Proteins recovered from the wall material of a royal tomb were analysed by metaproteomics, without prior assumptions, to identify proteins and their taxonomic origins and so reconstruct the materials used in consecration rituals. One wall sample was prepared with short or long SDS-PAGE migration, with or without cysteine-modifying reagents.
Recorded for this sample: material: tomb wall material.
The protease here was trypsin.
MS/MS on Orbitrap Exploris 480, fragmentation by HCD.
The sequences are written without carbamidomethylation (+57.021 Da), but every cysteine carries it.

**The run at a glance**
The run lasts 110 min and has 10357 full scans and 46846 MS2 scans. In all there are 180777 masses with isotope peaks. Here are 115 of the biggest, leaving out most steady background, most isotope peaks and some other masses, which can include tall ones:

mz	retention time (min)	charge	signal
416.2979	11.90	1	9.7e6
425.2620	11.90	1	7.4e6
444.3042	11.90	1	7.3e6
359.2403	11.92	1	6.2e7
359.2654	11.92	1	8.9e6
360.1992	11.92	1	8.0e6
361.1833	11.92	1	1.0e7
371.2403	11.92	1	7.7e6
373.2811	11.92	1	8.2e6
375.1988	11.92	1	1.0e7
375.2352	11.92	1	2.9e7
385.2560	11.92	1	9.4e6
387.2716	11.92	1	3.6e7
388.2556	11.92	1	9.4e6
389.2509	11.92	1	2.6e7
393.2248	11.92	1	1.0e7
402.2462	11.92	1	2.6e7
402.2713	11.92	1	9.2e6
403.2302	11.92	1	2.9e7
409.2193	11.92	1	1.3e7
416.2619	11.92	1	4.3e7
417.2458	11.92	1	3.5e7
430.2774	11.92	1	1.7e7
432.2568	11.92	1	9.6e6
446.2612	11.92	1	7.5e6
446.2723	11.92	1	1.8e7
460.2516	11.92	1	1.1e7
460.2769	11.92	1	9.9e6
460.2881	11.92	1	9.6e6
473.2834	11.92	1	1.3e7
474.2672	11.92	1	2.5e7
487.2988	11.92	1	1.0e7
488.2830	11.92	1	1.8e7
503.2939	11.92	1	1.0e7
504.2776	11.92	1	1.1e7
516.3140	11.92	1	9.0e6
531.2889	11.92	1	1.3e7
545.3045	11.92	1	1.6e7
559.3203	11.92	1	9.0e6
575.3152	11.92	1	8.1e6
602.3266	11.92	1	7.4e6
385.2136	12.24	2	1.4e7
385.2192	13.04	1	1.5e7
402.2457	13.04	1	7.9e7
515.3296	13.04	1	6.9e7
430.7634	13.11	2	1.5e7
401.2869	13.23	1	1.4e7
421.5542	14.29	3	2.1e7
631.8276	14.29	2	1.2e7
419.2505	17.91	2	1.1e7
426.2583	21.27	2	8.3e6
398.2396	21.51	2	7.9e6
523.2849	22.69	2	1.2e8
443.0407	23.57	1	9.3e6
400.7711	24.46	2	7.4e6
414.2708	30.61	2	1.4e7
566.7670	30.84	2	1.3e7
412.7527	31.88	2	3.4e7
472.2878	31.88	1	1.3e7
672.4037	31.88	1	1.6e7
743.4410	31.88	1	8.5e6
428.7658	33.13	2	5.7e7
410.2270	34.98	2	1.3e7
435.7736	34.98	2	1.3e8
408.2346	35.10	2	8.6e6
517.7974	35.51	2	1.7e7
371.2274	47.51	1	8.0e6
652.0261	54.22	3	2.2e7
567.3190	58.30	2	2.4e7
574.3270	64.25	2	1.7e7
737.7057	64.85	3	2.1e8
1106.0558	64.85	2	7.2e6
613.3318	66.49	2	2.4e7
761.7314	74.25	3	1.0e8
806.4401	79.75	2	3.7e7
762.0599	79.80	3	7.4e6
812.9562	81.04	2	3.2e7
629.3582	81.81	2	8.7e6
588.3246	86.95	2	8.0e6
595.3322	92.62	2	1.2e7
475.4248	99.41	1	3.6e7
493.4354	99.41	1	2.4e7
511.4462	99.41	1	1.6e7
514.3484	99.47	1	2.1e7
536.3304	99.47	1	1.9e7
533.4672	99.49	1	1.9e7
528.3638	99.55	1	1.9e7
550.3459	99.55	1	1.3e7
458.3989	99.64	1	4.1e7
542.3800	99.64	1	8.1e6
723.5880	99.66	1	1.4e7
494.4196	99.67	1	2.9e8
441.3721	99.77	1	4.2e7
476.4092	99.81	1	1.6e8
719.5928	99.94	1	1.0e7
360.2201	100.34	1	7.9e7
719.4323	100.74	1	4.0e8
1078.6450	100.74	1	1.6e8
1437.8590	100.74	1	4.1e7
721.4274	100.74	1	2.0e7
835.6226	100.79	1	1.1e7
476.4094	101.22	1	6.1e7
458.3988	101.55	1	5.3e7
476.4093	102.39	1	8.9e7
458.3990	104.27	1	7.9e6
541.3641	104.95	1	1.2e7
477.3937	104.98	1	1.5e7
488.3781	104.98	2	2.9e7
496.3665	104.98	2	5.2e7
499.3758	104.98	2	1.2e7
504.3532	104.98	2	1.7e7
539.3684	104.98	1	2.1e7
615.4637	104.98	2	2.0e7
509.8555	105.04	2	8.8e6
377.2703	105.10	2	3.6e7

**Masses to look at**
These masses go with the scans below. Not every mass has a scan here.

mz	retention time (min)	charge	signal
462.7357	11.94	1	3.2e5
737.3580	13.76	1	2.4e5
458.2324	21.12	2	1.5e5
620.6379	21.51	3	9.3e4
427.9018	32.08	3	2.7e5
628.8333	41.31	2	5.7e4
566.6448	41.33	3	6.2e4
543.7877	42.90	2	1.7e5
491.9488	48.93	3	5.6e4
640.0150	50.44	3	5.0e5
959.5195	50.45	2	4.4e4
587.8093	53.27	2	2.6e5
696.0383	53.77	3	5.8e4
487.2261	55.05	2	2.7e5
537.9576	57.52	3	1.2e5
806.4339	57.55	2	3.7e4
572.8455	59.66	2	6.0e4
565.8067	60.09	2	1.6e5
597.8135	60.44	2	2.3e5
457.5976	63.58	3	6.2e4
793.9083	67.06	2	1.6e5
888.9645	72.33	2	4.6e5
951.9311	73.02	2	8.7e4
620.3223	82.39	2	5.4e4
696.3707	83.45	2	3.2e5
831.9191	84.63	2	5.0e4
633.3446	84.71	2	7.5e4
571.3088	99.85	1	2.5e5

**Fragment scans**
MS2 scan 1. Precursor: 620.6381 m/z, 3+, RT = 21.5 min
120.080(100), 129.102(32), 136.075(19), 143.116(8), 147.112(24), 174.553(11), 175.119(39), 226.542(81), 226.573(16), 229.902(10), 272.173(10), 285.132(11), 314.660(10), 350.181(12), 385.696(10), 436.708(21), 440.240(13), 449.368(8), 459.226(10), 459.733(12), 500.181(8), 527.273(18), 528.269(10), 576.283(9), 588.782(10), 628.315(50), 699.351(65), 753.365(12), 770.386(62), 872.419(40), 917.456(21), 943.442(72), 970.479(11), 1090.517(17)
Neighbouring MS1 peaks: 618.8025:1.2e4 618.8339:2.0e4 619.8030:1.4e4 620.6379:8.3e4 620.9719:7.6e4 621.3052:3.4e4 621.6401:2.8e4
Assignment: LTREEQDAFAATSHQR [confident]
Interpreted peaks: 120.08 imm(F); 175.12 y1; 314.66 y5²⁺; 350.18 y6²⁺; 385.70 y7²⁺; 436.71 b7²⁺; 440.24 y3; 459.23 y8²⁺; 527.27 y4; 628.32 y5; 699.35 y6; 753.37 y7-NH3; 770.39 y7; 872.42 b7; 917.46 y8; 943.44 b8; 970.48 y9-H2O; 1090.52 b9

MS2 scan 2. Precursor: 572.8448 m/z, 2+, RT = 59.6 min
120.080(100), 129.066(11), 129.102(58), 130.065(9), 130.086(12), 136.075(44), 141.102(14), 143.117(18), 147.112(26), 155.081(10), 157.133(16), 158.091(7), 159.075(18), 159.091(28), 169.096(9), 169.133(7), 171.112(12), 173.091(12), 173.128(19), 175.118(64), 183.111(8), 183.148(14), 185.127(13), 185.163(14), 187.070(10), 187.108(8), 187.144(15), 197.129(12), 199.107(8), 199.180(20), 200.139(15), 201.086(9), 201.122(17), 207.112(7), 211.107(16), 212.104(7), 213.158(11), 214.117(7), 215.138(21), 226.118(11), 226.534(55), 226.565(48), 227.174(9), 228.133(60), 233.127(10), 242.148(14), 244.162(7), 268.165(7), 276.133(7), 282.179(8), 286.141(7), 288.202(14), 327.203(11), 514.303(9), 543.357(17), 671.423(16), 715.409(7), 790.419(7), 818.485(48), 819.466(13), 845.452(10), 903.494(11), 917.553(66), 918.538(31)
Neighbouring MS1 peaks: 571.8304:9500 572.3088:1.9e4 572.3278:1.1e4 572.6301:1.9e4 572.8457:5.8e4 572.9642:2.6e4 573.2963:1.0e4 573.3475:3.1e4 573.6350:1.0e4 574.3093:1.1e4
Assignment: VQVFQGVVIR [confident]
Interpreted peaks: 120.08 imm(F); 158.09 y1-NH3; 175.12 y1; 200.14 a2; 211.11 b2-NH3; 228.13 b2; 288.20 y2; 327.20 b3; 543.36 y5; 671.42 y6; 818.49 y7; 917.55 y8

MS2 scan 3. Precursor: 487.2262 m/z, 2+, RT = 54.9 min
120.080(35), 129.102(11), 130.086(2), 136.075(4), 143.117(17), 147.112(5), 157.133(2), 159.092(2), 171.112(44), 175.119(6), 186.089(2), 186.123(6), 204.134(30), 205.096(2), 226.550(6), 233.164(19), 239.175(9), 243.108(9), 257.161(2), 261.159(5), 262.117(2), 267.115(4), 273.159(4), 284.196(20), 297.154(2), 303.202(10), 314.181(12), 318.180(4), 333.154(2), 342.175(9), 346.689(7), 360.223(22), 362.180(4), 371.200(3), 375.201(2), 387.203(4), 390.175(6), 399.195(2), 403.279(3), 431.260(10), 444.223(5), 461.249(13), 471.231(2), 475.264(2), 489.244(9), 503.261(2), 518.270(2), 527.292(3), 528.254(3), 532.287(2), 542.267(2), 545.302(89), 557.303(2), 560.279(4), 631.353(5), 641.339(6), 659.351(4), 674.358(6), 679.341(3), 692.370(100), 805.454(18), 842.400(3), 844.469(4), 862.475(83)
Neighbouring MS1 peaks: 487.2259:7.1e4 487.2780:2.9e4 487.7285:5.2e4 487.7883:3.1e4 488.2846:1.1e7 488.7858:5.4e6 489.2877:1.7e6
Assignment: GGAGQGGGGGGGGK [fairly confident]
Interpreted peaks: 129.10 y1-H2O; 130.09 y1-NH3; 147.11 y1; 186.09 b3; 186.12 y2-H2O; 204.13 y2; 243.11 b4; 261.16 y3; 318.18 y4; 375.20 y5; 489.24 y7

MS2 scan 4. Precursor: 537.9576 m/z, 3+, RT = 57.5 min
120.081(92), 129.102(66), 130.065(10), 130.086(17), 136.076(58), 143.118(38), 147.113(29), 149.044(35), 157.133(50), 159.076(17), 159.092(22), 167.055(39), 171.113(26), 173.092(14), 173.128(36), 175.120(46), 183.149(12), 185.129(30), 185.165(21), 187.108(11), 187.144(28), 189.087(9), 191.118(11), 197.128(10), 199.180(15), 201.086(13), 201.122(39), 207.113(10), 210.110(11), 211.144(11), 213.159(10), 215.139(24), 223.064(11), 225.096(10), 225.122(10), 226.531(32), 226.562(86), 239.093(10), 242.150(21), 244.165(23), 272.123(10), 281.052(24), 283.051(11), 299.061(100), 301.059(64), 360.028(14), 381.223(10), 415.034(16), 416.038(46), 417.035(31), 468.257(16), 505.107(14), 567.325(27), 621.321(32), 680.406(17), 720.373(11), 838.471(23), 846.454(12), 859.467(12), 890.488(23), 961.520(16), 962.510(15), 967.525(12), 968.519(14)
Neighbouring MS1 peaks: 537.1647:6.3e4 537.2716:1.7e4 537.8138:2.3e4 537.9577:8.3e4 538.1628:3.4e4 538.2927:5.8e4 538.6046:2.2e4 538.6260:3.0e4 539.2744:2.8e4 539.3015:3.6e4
Assignment: LSTTEIESALVSHPK [confident]
Interpreted peaks: 129.10 y1-H2O; 130.09 y1-NH3; 147.11 y1; 173.13 a2; 191.12 y3²⁺; 201.12 b2; 244.17 y2; 381.22 y3; 468.26 y4; 567.33 y5; 680.41 y6; 838.47 y8; 967.53 y9

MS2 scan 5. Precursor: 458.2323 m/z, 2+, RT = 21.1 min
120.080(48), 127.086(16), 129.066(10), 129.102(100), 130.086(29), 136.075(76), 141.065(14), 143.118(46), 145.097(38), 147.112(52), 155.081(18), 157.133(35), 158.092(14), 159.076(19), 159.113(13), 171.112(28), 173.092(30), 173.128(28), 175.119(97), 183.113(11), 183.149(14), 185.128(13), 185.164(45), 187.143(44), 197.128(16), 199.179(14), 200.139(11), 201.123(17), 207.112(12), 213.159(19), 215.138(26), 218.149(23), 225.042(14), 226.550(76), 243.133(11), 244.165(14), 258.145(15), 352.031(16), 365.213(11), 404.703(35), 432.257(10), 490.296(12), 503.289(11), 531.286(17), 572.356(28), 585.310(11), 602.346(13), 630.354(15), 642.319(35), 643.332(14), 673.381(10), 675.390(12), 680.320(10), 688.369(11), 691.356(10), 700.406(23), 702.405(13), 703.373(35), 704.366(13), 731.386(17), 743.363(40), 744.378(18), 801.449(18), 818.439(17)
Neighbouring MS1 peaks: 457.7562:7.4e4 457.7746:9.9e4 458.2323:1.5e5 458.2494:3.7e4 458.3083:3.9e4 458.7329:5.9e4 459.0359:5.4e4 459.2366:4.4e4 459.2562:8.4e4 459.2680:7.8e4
Assignment: ATTGGYFAK [fairly confident]
Interpreted peaks: 120.08 imm(F); 129.10 y1-H2O; 130.09 y1-NH3; 136.08 imm(Y); 145.10 a2; 147.11 y1; 155.08 b2-H2O; 173.09 b2; 200.14 y2-H2O; 201.12 y2-NH3; 218.15 y2; 365.21 y3; 585.31 y5; 642.32 y6; 743.36 y7

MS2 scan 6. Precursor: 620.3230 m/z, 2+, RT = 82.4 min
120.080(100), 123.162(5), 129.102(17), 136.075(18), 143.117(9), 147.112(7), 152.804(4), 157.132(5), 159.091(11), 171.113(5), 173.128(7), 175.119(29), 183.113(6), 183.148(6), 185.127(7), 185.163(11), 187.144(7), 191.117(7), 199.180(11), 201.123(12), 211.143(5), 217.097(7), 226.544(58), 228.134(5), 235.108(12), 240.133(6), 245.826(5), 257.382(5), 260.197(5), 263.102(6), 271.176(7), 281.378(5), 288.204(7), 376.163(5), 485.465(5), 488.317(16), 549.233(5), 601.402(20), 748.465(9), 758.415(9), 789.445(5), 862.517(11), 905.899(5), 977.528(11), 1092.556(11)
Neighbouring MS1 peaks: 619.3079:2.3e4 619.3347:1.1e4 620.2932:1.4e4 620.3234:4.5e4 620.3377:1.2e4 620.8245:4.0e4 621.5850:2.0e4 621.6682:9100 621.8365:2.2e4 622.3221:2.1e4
Assignment: FDDNFLTVLR [confident]
Interpreted peaks: 120.08 imm(F); 173.13 int TV-CO; 175.12 y1; 183.11 int TV-H2O; 201.12 int TV; 235.11 a2; 263.10 b2; 271.18 y2-NH3; 288.20 y2; 488.32 y4; 601.40 y5; 748.47 y6; 862.52 y7; 977.53 y8; 1092.56 y9

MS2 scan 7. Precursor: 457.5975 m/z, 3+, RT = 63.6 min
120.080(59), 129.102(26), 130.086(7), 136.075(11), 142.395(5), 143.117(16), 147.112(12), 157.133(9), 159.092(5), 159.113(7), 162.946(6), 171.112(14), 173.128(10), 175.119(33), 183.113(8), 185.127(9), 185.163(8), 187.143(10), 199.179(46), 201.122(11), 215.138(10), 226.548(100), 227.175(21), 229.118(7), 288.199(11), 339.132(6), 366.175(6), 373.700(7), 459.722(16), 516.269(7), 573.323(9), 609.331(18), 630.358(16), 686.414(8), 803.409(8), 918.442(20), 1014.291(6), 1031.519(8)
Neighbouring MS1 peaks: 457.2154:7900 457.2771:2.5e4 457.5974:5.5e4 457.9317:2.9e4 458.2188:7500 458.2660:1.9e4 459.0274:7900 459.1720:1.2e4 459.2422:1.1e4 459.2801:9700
Assignment: LLLLDGHSLAYR [confident]
Interpreted peaks: 136.08 imm(Y); 175.12 y1; 199.18 a2; 227.18 b2; 373.70 y6²⁺; 459.72 y8²⁺; 516.27 y9²⁺; 609.33 y5; 803.41 y7; 918.44 y8; 1031.52 y9

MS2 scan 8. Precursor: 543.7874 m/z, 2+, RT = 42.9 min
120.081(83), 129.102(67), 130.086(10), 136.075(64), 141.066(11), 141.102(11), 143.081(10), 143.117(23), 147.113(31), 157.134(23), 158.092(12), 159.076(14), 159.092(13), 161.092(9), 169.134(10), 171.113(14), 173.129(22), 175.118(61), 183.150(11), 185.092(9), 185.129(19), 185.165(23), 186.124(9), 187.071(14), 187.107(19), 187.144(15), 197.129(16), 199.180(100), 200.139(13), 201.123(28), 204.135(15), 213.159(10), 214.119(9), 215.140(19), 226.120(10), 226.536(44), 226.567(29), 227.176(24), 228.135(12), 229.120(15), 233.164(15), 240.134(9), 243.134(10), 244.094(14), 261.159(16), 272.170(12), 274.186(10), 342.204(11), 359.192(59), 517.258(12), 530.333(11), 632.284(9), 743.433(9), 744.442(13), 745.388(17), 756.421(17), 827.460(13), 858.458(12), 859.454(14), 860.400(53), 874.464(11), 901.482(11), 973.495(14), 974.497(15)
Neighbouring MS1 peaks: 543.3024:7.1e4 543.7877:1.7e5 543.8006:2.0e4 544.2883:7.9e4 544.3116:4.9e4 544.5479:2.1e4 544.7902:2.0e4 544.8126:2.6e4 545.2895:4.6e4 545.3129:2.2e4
Assignment: LIDLDGTPDK [tentative] / LLDLDGTPDK [tentative]
I/L variants: identical fragment masses.
Interpreted peaks for the leading candidate: 129.10 y1-H2O; 130.09 y1-NH3; 147.11 y1; 199.18 a2; 227.18 b2; 342.20 b3; 359.19 y3; 517.26 y5; 632.28 y6; 860.40 y8; 973.50 y9; 974.50 y9 M+1

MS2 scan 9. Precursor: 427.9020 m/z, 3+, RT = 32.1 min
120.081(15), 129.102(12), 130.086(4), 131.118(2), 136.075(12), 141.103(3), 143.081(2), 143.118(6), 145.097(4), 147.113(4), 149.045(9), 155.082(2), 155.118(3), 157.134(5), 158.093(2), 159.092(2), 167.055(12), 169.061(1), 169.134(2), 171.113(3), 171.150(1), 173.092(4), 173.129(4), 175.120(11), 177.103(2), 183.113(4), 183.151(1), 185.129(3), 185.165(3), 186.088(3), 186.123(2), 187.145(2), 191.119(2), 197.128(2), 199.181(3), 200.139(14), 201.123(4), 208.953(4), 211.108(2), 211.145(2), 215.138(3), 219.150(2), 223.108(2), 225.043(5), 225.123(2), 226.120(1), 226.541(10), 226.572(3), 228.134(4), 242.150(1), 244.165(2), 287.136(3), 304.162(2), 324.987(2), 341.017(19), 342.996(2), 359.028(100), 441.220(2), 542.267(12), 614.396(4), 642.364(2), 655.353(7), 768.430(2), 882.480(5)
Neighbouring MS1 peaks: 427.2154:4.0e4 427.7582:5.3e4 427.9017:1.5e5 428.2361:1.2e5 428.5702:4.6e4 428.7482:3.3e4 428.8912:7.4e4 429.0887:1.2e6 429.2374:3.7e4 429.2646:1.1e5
Assignment: NLTANLITHER [confident]
Interpreted peaks: 158.09 y1-NH3; 175.12 y1; 200.14 a2; 211.11 b2-NH3; 228.13 b2; 287.14 y2-NH3; 304.16 y2; 441.22 y3; 542.27 y4; 655.35 y5; 768.43 y6; 882.48 y7

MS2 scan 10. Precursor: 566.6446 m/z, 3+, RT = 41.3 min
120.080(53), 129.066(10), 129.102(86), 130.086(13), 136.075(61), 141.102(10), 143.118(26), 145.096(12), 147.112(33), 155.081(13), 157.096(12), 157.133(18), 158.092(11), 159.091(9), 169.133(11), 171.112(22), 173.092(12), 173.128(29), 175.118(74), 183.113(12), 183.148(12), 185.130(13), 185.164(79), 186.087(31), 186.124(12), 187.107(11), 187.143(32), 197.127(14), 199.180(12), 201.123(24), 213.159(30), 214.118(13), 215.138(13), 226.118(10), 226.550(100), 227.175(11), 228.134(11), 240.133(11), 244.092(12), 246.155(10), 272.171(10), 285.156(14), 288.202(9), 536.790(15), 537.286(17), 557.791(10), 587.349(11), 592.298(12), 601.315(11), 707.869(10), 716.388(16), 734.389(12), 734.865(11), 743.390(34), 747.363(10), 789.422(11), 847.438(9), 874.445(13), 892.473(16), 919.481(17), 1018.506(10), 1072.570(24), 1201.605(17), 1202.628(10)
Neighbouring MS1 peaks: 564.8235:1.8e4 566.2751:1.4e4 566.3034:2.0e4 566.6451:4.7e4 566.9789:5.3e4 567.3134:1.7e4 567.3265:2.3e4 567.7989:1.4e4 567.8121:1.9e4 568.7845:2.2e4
Assignment: LVANVEGGNKELEGLR [confident]
Interpreted peaks: 158.09 y1-NH3; 175.12 y1; 185.16 a2; 213.16 b2; 244.09 int EGG; 285.16 int VAN; 288.20 y2; 536.79 y10²⁺; 587.35 y5; 592.30 y11-H2O²⁺; 601.32 y11²⁺; 707.87 y13²⁺; 716.39 y6; 734.39 y14-H2O²⁺; 734.87 y14-NH3²⁺; 743.39 y14²⁺; 1072.57 y10; 1201.61 y11

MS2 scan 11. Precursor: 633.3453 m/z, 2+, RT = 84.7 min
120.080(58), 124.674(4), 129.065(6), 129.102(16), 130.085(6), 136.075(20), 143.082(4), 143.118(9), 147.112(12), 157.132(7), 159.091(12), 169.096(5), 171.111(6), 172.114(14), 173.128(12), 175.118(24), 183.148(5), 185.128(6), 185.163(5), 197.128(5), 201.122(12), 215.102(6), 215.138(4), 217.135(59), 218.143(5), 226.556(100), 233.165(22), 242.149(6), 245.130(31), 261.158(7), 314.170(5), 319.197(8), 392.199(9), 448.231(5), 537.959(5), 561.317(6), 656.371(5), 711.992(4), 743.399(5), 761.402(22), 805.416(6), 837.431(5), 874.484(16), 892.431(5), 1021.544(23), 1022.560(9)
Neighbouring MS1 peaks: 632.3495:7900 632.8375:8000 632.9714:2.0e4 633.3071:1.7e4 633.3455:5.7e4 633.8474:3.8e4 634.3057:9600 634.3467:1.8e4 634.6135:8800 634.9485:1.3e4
Assignment: MLFIEALETAK [confident]
Interpreted peaks: 120.08 imm(F); 129.10 y1-H2O; 130.09 y1-NH3; 147.11 y1; 157.13 int AL-CO; 185.13 int AL; 201.12 y2-NH3; 217.14 a2; 233.17 int LF-CO; 245.13 b2; 261.16 int LF; 314.17 int IEA; 319.20 y3; 392.20 b3; 448.23 y4; 561.32 y5; 743.40 y7-H2O; 761.40 y7; 874.48 y8; 1021.54 y9

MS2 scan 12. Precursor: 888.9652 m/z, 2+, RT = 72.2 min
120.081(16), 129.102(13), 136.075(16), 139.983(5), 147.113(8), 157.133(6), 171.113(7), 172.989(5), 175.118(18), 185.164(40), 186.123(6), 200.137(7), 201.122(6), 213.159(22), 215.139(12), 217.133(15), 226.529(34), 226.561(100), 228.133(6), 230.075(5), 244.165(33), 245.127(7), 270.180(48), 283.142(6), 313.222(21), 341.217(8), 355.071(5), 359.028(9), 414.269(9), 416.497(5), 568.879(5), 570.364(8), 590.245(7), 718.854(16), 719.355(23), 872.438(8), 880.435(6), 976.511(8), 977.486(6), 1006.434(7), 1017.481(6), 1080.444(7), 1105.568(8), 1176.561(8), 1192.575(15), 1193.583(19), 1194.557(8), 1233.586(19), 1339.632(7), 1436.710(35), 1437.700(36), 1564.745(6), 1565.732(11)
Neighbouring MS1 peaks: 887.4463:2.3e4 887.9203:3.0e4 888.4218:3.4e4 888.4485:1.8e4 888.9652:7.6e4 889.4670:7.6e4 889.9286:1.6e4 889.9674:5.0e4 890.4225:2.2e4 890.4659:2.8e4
Assignment: IVGAPFSEENYGVGLPK [confident]
Interpreted peaks: 120.08 imm(F); 129.10 y1-H2O; 136.08 imm(Y); 147.11 y1; 185.16 a2; 213.16 b2; 228.13 int VGA; 244.17 y2; 270.18 b3; 313.22 a4; 341.22 b4; 414.27 y4; 570.36 y6; 590.25 int PFSEE; 718.85 y13²⁺; 719.36 y13²⁺ M+1; 880.44 prec-NH3²⁺; 976.51 y9; 1105.57 y10; 1192.58 y11; 1193.58 y11 M+1; 1339.63 y12; 1436.71 y13; 1564.75 y15

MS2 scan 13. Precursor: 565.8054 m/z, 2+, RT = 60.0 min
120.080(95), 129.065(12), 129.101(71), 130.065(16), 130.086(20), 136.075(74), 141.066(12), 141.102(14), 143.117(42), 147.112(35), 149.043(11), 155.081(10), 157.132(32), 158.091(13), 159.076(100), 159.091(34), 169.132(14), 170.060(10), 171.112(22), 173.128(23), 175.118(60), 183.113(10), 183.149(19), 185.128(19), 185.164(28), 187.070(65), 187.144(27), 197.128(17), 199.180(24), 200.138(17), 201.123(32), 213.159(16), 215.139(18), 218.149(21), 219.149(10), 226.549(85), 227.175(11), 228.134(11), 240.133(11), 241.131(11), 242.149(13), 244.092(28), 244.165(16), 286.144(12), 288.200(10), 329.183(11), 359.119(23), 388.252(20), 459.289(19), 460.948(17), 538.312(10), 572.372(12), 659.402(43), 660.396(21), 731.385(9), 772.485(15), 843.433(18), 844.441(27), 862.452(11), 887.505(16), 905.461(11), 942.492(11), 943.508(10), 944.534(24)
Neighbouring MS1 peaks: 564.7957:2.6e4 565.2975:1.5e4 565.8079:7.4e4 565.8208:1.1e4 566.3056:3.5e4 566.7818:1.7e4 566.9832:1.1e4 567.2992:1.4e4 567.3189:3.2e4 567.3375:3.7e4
Assignment: DAGDLSIAGIAK [confident]
Interpreted peaks: 129.10 y1-H2O; 130.09 y1-NH3; 147.11 y1; 159.08 a2; 187.07 b2; 200.14 y2-H2O; 201.12 y2-NH3; 218.15 y2; 242.15 int IAG; 244.09 b3; 359.12 b4; 388.25 y4; 459.29 y5; 572.37 y6; 659.40 y7; 772.49 y8; 887.51 y9; 944.53 y10

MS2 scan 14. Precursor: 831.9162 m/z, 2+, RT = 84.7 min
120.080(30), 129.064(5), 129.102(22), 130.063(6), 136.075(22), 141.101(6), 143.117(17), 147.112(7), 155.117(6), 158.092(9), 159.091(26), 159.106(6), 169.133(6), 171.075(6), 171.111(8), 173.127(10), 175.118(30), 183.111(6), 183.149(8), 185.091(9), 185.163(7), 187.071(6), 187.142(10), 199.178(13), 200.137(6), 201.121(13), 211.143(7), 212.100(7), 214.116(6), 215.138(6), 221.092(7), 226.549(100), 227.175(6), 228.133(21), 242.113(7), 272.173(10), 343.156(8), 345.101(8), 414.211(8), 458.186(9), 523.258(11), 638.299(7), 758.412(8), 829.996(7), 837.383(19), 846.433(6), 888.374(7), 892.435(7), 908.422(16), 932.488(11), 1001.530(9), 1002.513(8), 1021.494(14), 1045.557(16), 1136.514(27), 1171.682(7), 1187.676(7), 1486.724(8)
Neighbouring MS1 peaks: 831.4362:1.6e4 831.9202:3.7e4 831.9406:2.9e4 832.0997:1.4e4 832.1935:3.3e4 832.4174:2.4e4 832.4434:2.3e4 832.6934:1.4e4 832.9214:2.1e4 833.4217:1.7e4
Assignment: INWIDLAQADYNAR [confident]
Interpreted peaks: 136.08 imm(Y); 158.09 y1-NH3; 159.09 imm(W); 175.12 y1; 200.14 a2; 228.13 b2; 414.21 b3; 523.26 y4; 638.30 y5; 837.38 y7; 908.42 y8; 1021.49 y9; 1136.51 y10

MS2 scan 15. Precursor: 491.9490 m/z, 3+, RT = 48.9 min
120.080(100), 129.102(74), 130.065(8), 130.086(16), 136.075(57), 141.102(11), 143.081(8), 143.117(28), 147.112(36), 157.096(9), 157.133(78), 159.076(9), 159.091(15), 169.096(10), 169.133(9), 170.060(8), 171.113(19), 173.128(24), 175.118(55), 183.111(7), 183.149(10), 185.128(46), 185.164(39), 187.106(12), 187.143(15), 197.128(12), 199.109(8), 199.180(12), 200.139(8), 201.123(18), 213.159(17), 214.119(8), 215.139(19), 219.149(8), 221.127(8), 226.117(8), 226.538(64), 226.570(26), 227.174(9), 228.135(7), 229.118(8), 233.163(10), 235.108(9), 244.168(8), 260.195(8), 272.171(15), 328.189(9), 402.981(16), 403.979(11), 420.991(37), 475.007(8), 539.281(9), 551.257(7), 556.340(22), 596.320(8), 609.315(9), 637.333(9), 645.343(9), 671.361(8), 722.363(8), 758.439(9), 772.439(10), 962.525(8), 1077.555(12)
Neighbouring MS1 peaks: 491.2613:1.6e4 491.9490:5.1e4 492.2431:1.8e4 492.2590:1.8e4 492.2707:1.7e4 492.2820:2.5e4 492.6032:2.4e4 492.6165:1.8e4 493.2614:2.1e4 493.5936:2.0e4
Assignment: ALVIDYKDPQALK [confident]
Interpreted peaks: 129.10 y1-H2O; 130.09 y1-NH3; 136.08 imm(Y); 147.11 y1; 157.13 a2; 185.13 b2; 260.20 y2; 539.28 y9²⁺; 556.34 y5; 671.36 y6; 962.53 y8; 1077.56 y9

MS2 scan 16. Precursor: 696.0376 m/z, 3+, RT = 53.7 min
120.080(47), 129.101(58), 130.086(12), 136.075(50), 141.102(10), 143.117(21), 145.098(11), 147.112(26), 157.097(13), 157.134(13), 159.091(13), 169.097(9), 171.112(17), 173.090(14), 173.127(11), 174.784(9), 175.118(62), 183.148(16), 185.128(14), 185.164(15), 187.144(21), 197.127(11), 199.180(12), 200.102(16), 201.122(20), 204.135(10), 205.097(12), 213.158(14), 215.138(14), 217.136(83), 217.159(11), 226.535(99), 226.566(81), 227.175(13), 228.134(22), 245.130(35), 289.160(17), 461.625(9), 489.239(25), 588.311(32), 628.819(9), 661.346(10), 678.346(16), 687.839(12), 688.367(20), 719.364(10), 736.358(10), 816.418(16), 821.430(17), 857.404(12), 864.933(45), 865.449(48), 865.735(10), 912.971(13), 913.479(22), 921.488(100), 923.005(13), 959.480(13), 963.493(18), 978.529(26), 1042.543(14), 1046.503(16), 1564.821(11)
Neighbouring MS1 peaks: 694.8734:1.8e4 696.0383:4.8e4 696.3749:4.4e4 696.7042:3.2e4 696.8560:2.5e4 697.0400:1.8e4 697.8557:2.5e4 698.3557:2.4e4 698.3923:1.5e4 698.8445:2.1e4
Assignment: MLISQRPTLTEEVVAENR [confident]
Interpreted peaks: 175.12 y1; 217.14 a2; 245.13 b2; 289.16 y2; 489.24 y4; 588.31 y5; 816.42 y7; 821.43 y14²⁺; 864.93 y15²⁺; 912.97 y16-NH3²⁺; 913.48 y16-NH3²⁺ M+1; 921.49 y16²⁺; 1046.50 y9

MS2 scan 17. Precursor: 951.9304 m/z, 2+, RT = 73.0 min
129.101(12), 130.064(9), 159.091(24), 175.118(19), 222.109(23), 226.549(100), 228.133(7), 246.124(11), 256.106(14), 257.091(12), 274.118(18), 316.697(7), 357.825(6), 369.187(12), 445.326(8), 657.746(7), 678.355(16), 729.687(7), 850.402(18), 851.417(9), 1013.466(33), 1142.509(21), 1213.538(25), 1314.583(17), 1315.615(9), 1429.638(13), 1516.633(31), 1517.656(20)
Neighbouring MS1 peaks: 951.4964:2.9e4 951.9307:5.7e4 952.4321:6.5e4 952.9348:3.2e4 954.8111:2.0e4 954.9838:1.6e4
Assignment: WSISDTAEYGDYVSGPR [confident]
Interpreted peaks: 159.09 imm(W); 175.12 y1; 246.12 a2; 256.11 b2-H2O; 274.12 b2; 369.19 b3-H2O; 678.36 y6; 850.40 y8; 1013.47 y9; 1142.51 y10; 1213.54 y11; 1314.58 y12

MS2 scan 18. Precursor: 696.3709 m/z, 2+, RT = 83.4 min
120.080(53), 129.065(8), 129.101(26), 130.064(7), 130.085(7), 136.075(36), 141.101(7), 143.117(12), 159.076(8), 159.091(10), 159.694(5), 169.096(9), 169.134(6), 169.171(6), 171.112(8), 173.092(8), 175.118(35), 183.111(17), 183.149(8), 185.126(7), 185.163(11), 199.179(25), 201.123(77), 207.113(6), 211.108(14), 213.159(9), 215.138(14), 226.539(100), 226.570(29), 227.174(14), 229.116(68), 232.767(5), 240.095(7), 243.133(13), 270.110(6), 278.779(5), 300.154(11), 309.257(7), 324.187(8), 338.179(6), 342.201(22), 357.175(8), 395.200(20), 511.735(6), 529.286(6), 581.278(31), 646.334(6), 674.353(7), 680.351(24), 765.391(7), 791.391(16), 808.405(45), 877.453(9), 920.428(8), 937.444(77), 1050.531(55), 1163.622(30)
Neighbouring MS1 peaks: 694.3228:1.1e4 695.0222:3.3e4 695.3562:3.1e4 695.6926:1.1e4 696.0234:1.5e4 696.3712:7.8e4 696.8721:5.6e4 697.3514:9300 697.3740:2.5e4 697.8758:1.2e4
Assignment: EVLLEQVWGYR [confident]
Interpreted peaks: 136.08 imm(Y); 159.09 imm(W); 175.12 y1; 185.16 int VL-CO; 199.18 int LL-CO; 201.12 a2; 211.11 b2-H2O; 213.16 int VL; 215.14 int LE-CO; 227.17 int LL; 229.12 b2; 243.13 int LE; 324.19 b3-H2O; 338.18 y2; 342.20 b3; 357.18 int EQV; 395.20 y3; 581.28 y4; 680.35 y5; 808.41 y6; 920.43 y7-NH3; 937.44 y7; 1050.53 y8; 1163.62 y9

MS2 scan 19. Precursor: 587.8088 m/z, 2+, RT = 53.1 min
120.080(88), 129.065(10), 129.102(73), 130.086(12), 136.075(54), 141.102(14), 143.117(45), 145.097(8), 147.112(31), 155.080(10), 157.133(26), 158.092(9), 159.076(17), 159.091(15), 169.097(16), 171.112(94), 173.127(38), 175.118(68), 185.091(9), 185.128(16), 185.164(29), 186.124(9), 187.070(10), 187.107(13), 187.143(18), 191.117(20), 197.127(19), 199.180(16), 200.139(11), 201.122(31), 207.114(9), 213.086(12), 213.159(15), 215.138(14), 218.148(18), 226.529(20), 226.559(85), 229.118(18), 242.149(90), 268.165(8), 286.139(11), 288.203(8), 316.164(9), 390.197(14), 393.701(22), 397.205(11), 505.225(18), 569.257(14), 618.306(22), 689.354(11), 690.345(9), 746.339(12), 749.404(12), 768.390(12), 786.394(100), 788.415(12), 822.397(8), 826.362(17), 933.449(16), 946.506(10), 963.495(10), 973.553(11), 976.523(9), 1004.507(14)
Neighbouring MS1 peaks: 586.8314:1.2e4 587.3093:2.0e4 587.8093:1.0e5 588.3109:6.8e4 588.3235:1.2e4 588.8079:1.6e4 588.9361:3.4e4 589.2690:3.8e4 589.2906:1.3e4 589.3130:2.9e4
Assignment: VAAFPALN(+0.98)GDAK [confident]
Interpreted peaks: 120.08 imm(F); 129.10 y1-H2O; 130.09 y1-NH3; 141.10 int PA-CO; 143.12 a2; 147.11 y1; 157.13 int AL-CO; 159.08 int DA-CO; 169.10 int PA; 171.11 b2; 185.13 int AL; 187.07 int DA; 200.14 y2-H2O; 201.12 y2-NH3; 218.15 y2; 229.12 int LN(+0.98); 242.15 b3; 286.14 int LN(+0.98)G; 316.16 int AFP; 390.20 y4; 393.70 y8²⁺; 397.21 int PALN(+0.98); 505.23 y5; 569.26 int PALN(+0.98)GD; 618.31 y6; 768.39 b8-NH3; 786.39 y8; 1004.51 y10

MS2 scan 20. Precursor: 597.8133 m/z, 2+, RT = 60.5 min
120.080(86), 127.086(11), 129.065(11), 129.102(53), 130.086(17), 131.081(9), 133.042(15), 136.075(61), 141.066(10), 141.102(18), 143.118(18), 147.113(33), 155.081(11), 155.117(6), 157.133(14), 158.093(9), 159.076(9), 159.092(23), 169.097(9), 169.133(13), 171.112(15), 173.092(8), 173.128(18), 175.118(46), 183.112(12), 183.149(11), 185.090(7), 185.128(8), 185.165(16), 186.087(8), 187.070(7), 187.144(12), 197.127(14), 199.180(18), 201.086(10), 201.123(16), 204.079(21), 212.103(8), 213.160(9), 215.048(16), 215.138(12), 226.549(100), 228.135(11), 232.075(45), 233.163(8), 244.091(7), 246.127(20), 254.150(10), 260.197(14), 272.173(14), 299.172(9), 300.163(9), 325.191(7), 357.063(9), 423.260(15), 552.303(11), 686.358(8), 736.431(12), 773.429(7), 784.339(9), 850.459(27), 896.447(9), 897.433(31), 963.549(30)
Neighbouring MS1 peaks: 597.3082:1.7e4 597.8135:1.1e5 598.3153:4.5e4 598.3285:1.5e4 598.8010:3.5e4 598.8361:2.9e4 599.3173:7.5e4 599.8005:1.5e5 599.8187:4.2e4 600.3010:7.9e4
Assignment: ACLNAIEYLK [confident]
Interpreted peaks: 129.10 y1-H2O; 130.09 y1-NH3; 133.04 imm(C(cam)); 136.08 imm(Y); 147.11 y1; 204.08 a2; 232.08 b2; 260.20 y2; 299.17 int LNA; 423.26 y3; 552.30 y4; 736.43 y6; 850.46 y7; 963.55 y8

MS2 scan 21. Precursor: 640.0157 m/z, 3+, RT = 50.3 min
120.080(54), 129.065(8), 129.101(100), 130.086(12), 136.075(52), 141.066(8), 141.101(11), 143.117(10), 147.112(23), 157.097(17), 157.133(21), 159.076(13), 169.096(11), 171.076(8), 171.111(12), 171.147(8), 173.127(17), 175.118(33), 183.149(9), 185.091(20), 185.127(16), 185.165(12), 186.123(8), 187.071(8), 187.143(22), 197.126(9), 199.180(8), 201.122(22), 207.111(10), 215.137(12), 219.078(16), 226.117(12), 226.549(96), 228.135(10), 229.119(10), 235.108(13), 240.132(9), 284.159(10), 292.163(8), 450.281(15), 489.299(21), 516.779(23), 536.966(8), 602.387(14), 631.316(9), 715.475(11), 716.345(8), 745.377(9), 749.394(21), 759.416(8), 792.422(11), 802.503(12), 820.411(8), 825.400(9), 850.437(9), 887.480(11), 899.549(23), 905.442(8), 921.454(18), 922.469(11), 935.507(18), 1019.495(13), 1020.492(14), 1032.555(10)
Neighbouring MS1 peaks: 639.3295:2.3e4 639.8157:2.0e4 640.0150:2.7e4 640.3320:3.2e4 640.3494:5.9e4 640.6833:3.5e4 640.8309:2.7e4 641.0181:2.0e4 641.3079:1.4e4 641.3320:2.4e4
Assignment: YKPQDATTNPSLILAASK [fairly confident]
Interpreted peaks: 129.10 y1-H2O; 130.09 y1-NH3; 136.08 imm(Y); 147.11 y1; 292.16 b2; 450.28 y9²⁺; 489.30 y5; 602.39 y6; 715.48 y7; 802.50 y8; 899.55 y9; 905.44 b8; 1019.50 b9; 1020.49 b9 M+1

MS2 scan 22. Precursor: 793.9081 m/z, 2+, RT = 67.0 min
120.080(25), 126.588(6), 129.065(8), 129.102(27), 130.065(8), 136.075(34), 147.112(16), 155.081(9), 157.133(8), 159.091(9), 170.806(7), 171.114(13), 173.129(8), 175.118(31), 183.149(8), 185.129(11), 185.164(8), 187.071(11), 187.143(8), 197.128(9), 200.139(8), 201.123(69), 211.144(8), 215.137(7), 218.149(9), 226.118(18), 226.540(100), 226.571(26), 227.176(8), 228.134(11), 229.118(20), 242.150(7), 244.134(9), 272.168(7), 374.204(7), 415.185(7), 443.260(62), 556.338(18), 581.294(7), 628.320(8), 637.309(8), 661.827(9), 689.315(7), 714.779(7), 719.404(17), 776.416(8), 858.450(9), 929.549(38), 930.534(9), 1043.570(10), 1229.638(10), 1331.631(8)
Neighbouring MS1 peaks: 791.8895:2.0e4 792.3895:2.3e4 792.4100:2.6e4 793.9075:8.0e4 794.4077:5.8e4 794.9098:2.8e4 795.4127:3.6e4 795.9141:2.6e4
Assignment: DIEGENPLYLPQAK [confident]
Interpreted peaks: 129.10 y1-H2O; 136.08 imm(Y); 147.11 y1; 200.14 y2-H2O; 201.12 a2; 218.15 y2; 229.12 b2; 374.20 int PLY; 415.19 b4; 443.26 y4; 556.34 y5; 719.40 y6; 929.55 y8; 1043.57 y9; 1229.64 y11

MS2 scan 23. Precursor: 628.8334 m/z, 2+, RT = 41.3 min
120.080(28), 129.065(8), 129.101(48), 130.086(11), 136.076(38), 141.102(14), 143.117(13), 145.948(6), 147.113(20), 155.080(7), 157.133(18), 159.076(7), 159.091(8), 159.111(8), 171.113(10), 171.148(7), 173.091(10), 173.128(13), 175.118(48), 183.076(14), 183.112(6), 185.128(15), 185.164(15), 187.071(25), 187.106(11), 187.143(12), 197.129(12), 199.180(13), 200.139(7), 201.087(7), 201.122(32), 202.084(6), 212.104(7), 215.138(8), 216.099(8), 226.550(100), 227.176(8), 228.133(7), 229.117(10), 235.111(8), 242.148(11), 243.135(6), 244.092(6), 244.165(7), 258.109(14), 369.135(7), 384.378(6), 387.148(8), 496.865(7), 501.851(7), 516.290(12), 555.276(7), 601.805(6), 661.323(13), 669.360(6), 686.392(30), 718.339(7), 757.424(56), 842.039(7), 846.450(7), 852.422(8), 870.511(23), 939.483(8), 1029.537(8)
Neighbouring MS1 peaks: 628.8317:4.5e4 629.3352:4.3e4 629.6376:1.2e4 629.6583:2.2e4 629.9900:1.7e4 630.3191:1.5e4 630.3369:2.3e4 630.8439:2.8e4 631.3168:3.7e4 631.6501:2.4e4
Assignment: EAGEIAGLNVQR [confident]
Interpreted peaks: 173.09 a2; 175.12 y1; 183.08 b2-H2O; 201.09 b2; 242.15 int IAG; 258.11 b3; 369.14 b4-H2O; 387.15 b4; 516.29 y4; 669.36 y6-NH3; 686.39 y6; 757.42 y7; 870.51 y8

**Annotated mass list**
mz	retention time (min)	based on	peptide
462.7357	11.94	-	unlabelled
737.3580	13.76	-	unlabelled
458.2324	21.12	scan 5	ATTGGYFAK
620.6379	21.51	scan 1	LTREEQDAFAATSHQR
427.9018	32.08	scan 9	NLTANLITHER
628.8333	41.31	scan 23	EAGEIAGLNVQR
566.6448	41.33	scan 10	LVANVEGGNKELEGLR
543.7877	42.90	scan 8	LIDLDGTPDK (I or L uncertain)
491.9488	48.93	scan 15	ALVIDYKDPQALK
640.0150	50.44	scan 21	YKPQDATTNPSLILAASK
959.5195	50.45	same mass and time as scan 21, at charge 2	YKPQDATTNPSLILAASK
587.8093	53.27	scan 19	VAAFPALN(+0.98)GDAK
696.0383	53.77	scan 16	MLISQRPTLTEEVVAENR
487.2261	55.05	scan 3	GGAGQGGGGGGGGK
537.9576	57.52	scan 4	LSTTEIESALVSHPK
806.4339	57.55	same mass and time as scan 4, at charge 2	LSTTEIESALVSHPK
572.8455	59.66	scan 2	VQVFQGVVIR
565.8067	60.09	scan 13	DAGDLSIAGIAK
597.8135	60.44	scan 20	ACLNAIEYLK
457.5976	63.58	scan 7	LLLLDGHSLAYR
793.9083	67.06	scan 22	DIEGENPLYLPQAK
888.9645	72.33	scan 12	IVGAPFSEENYGVGLPK
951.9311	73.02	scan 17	WSISDTAEYGDYVSGPR
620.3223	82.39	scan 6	FDDNFLTVLR
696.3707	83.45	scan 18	EVLLEQVWGYR
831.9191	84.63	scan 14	INWIDLAQADYNAR
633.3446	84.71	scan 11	MLFIEALETAK
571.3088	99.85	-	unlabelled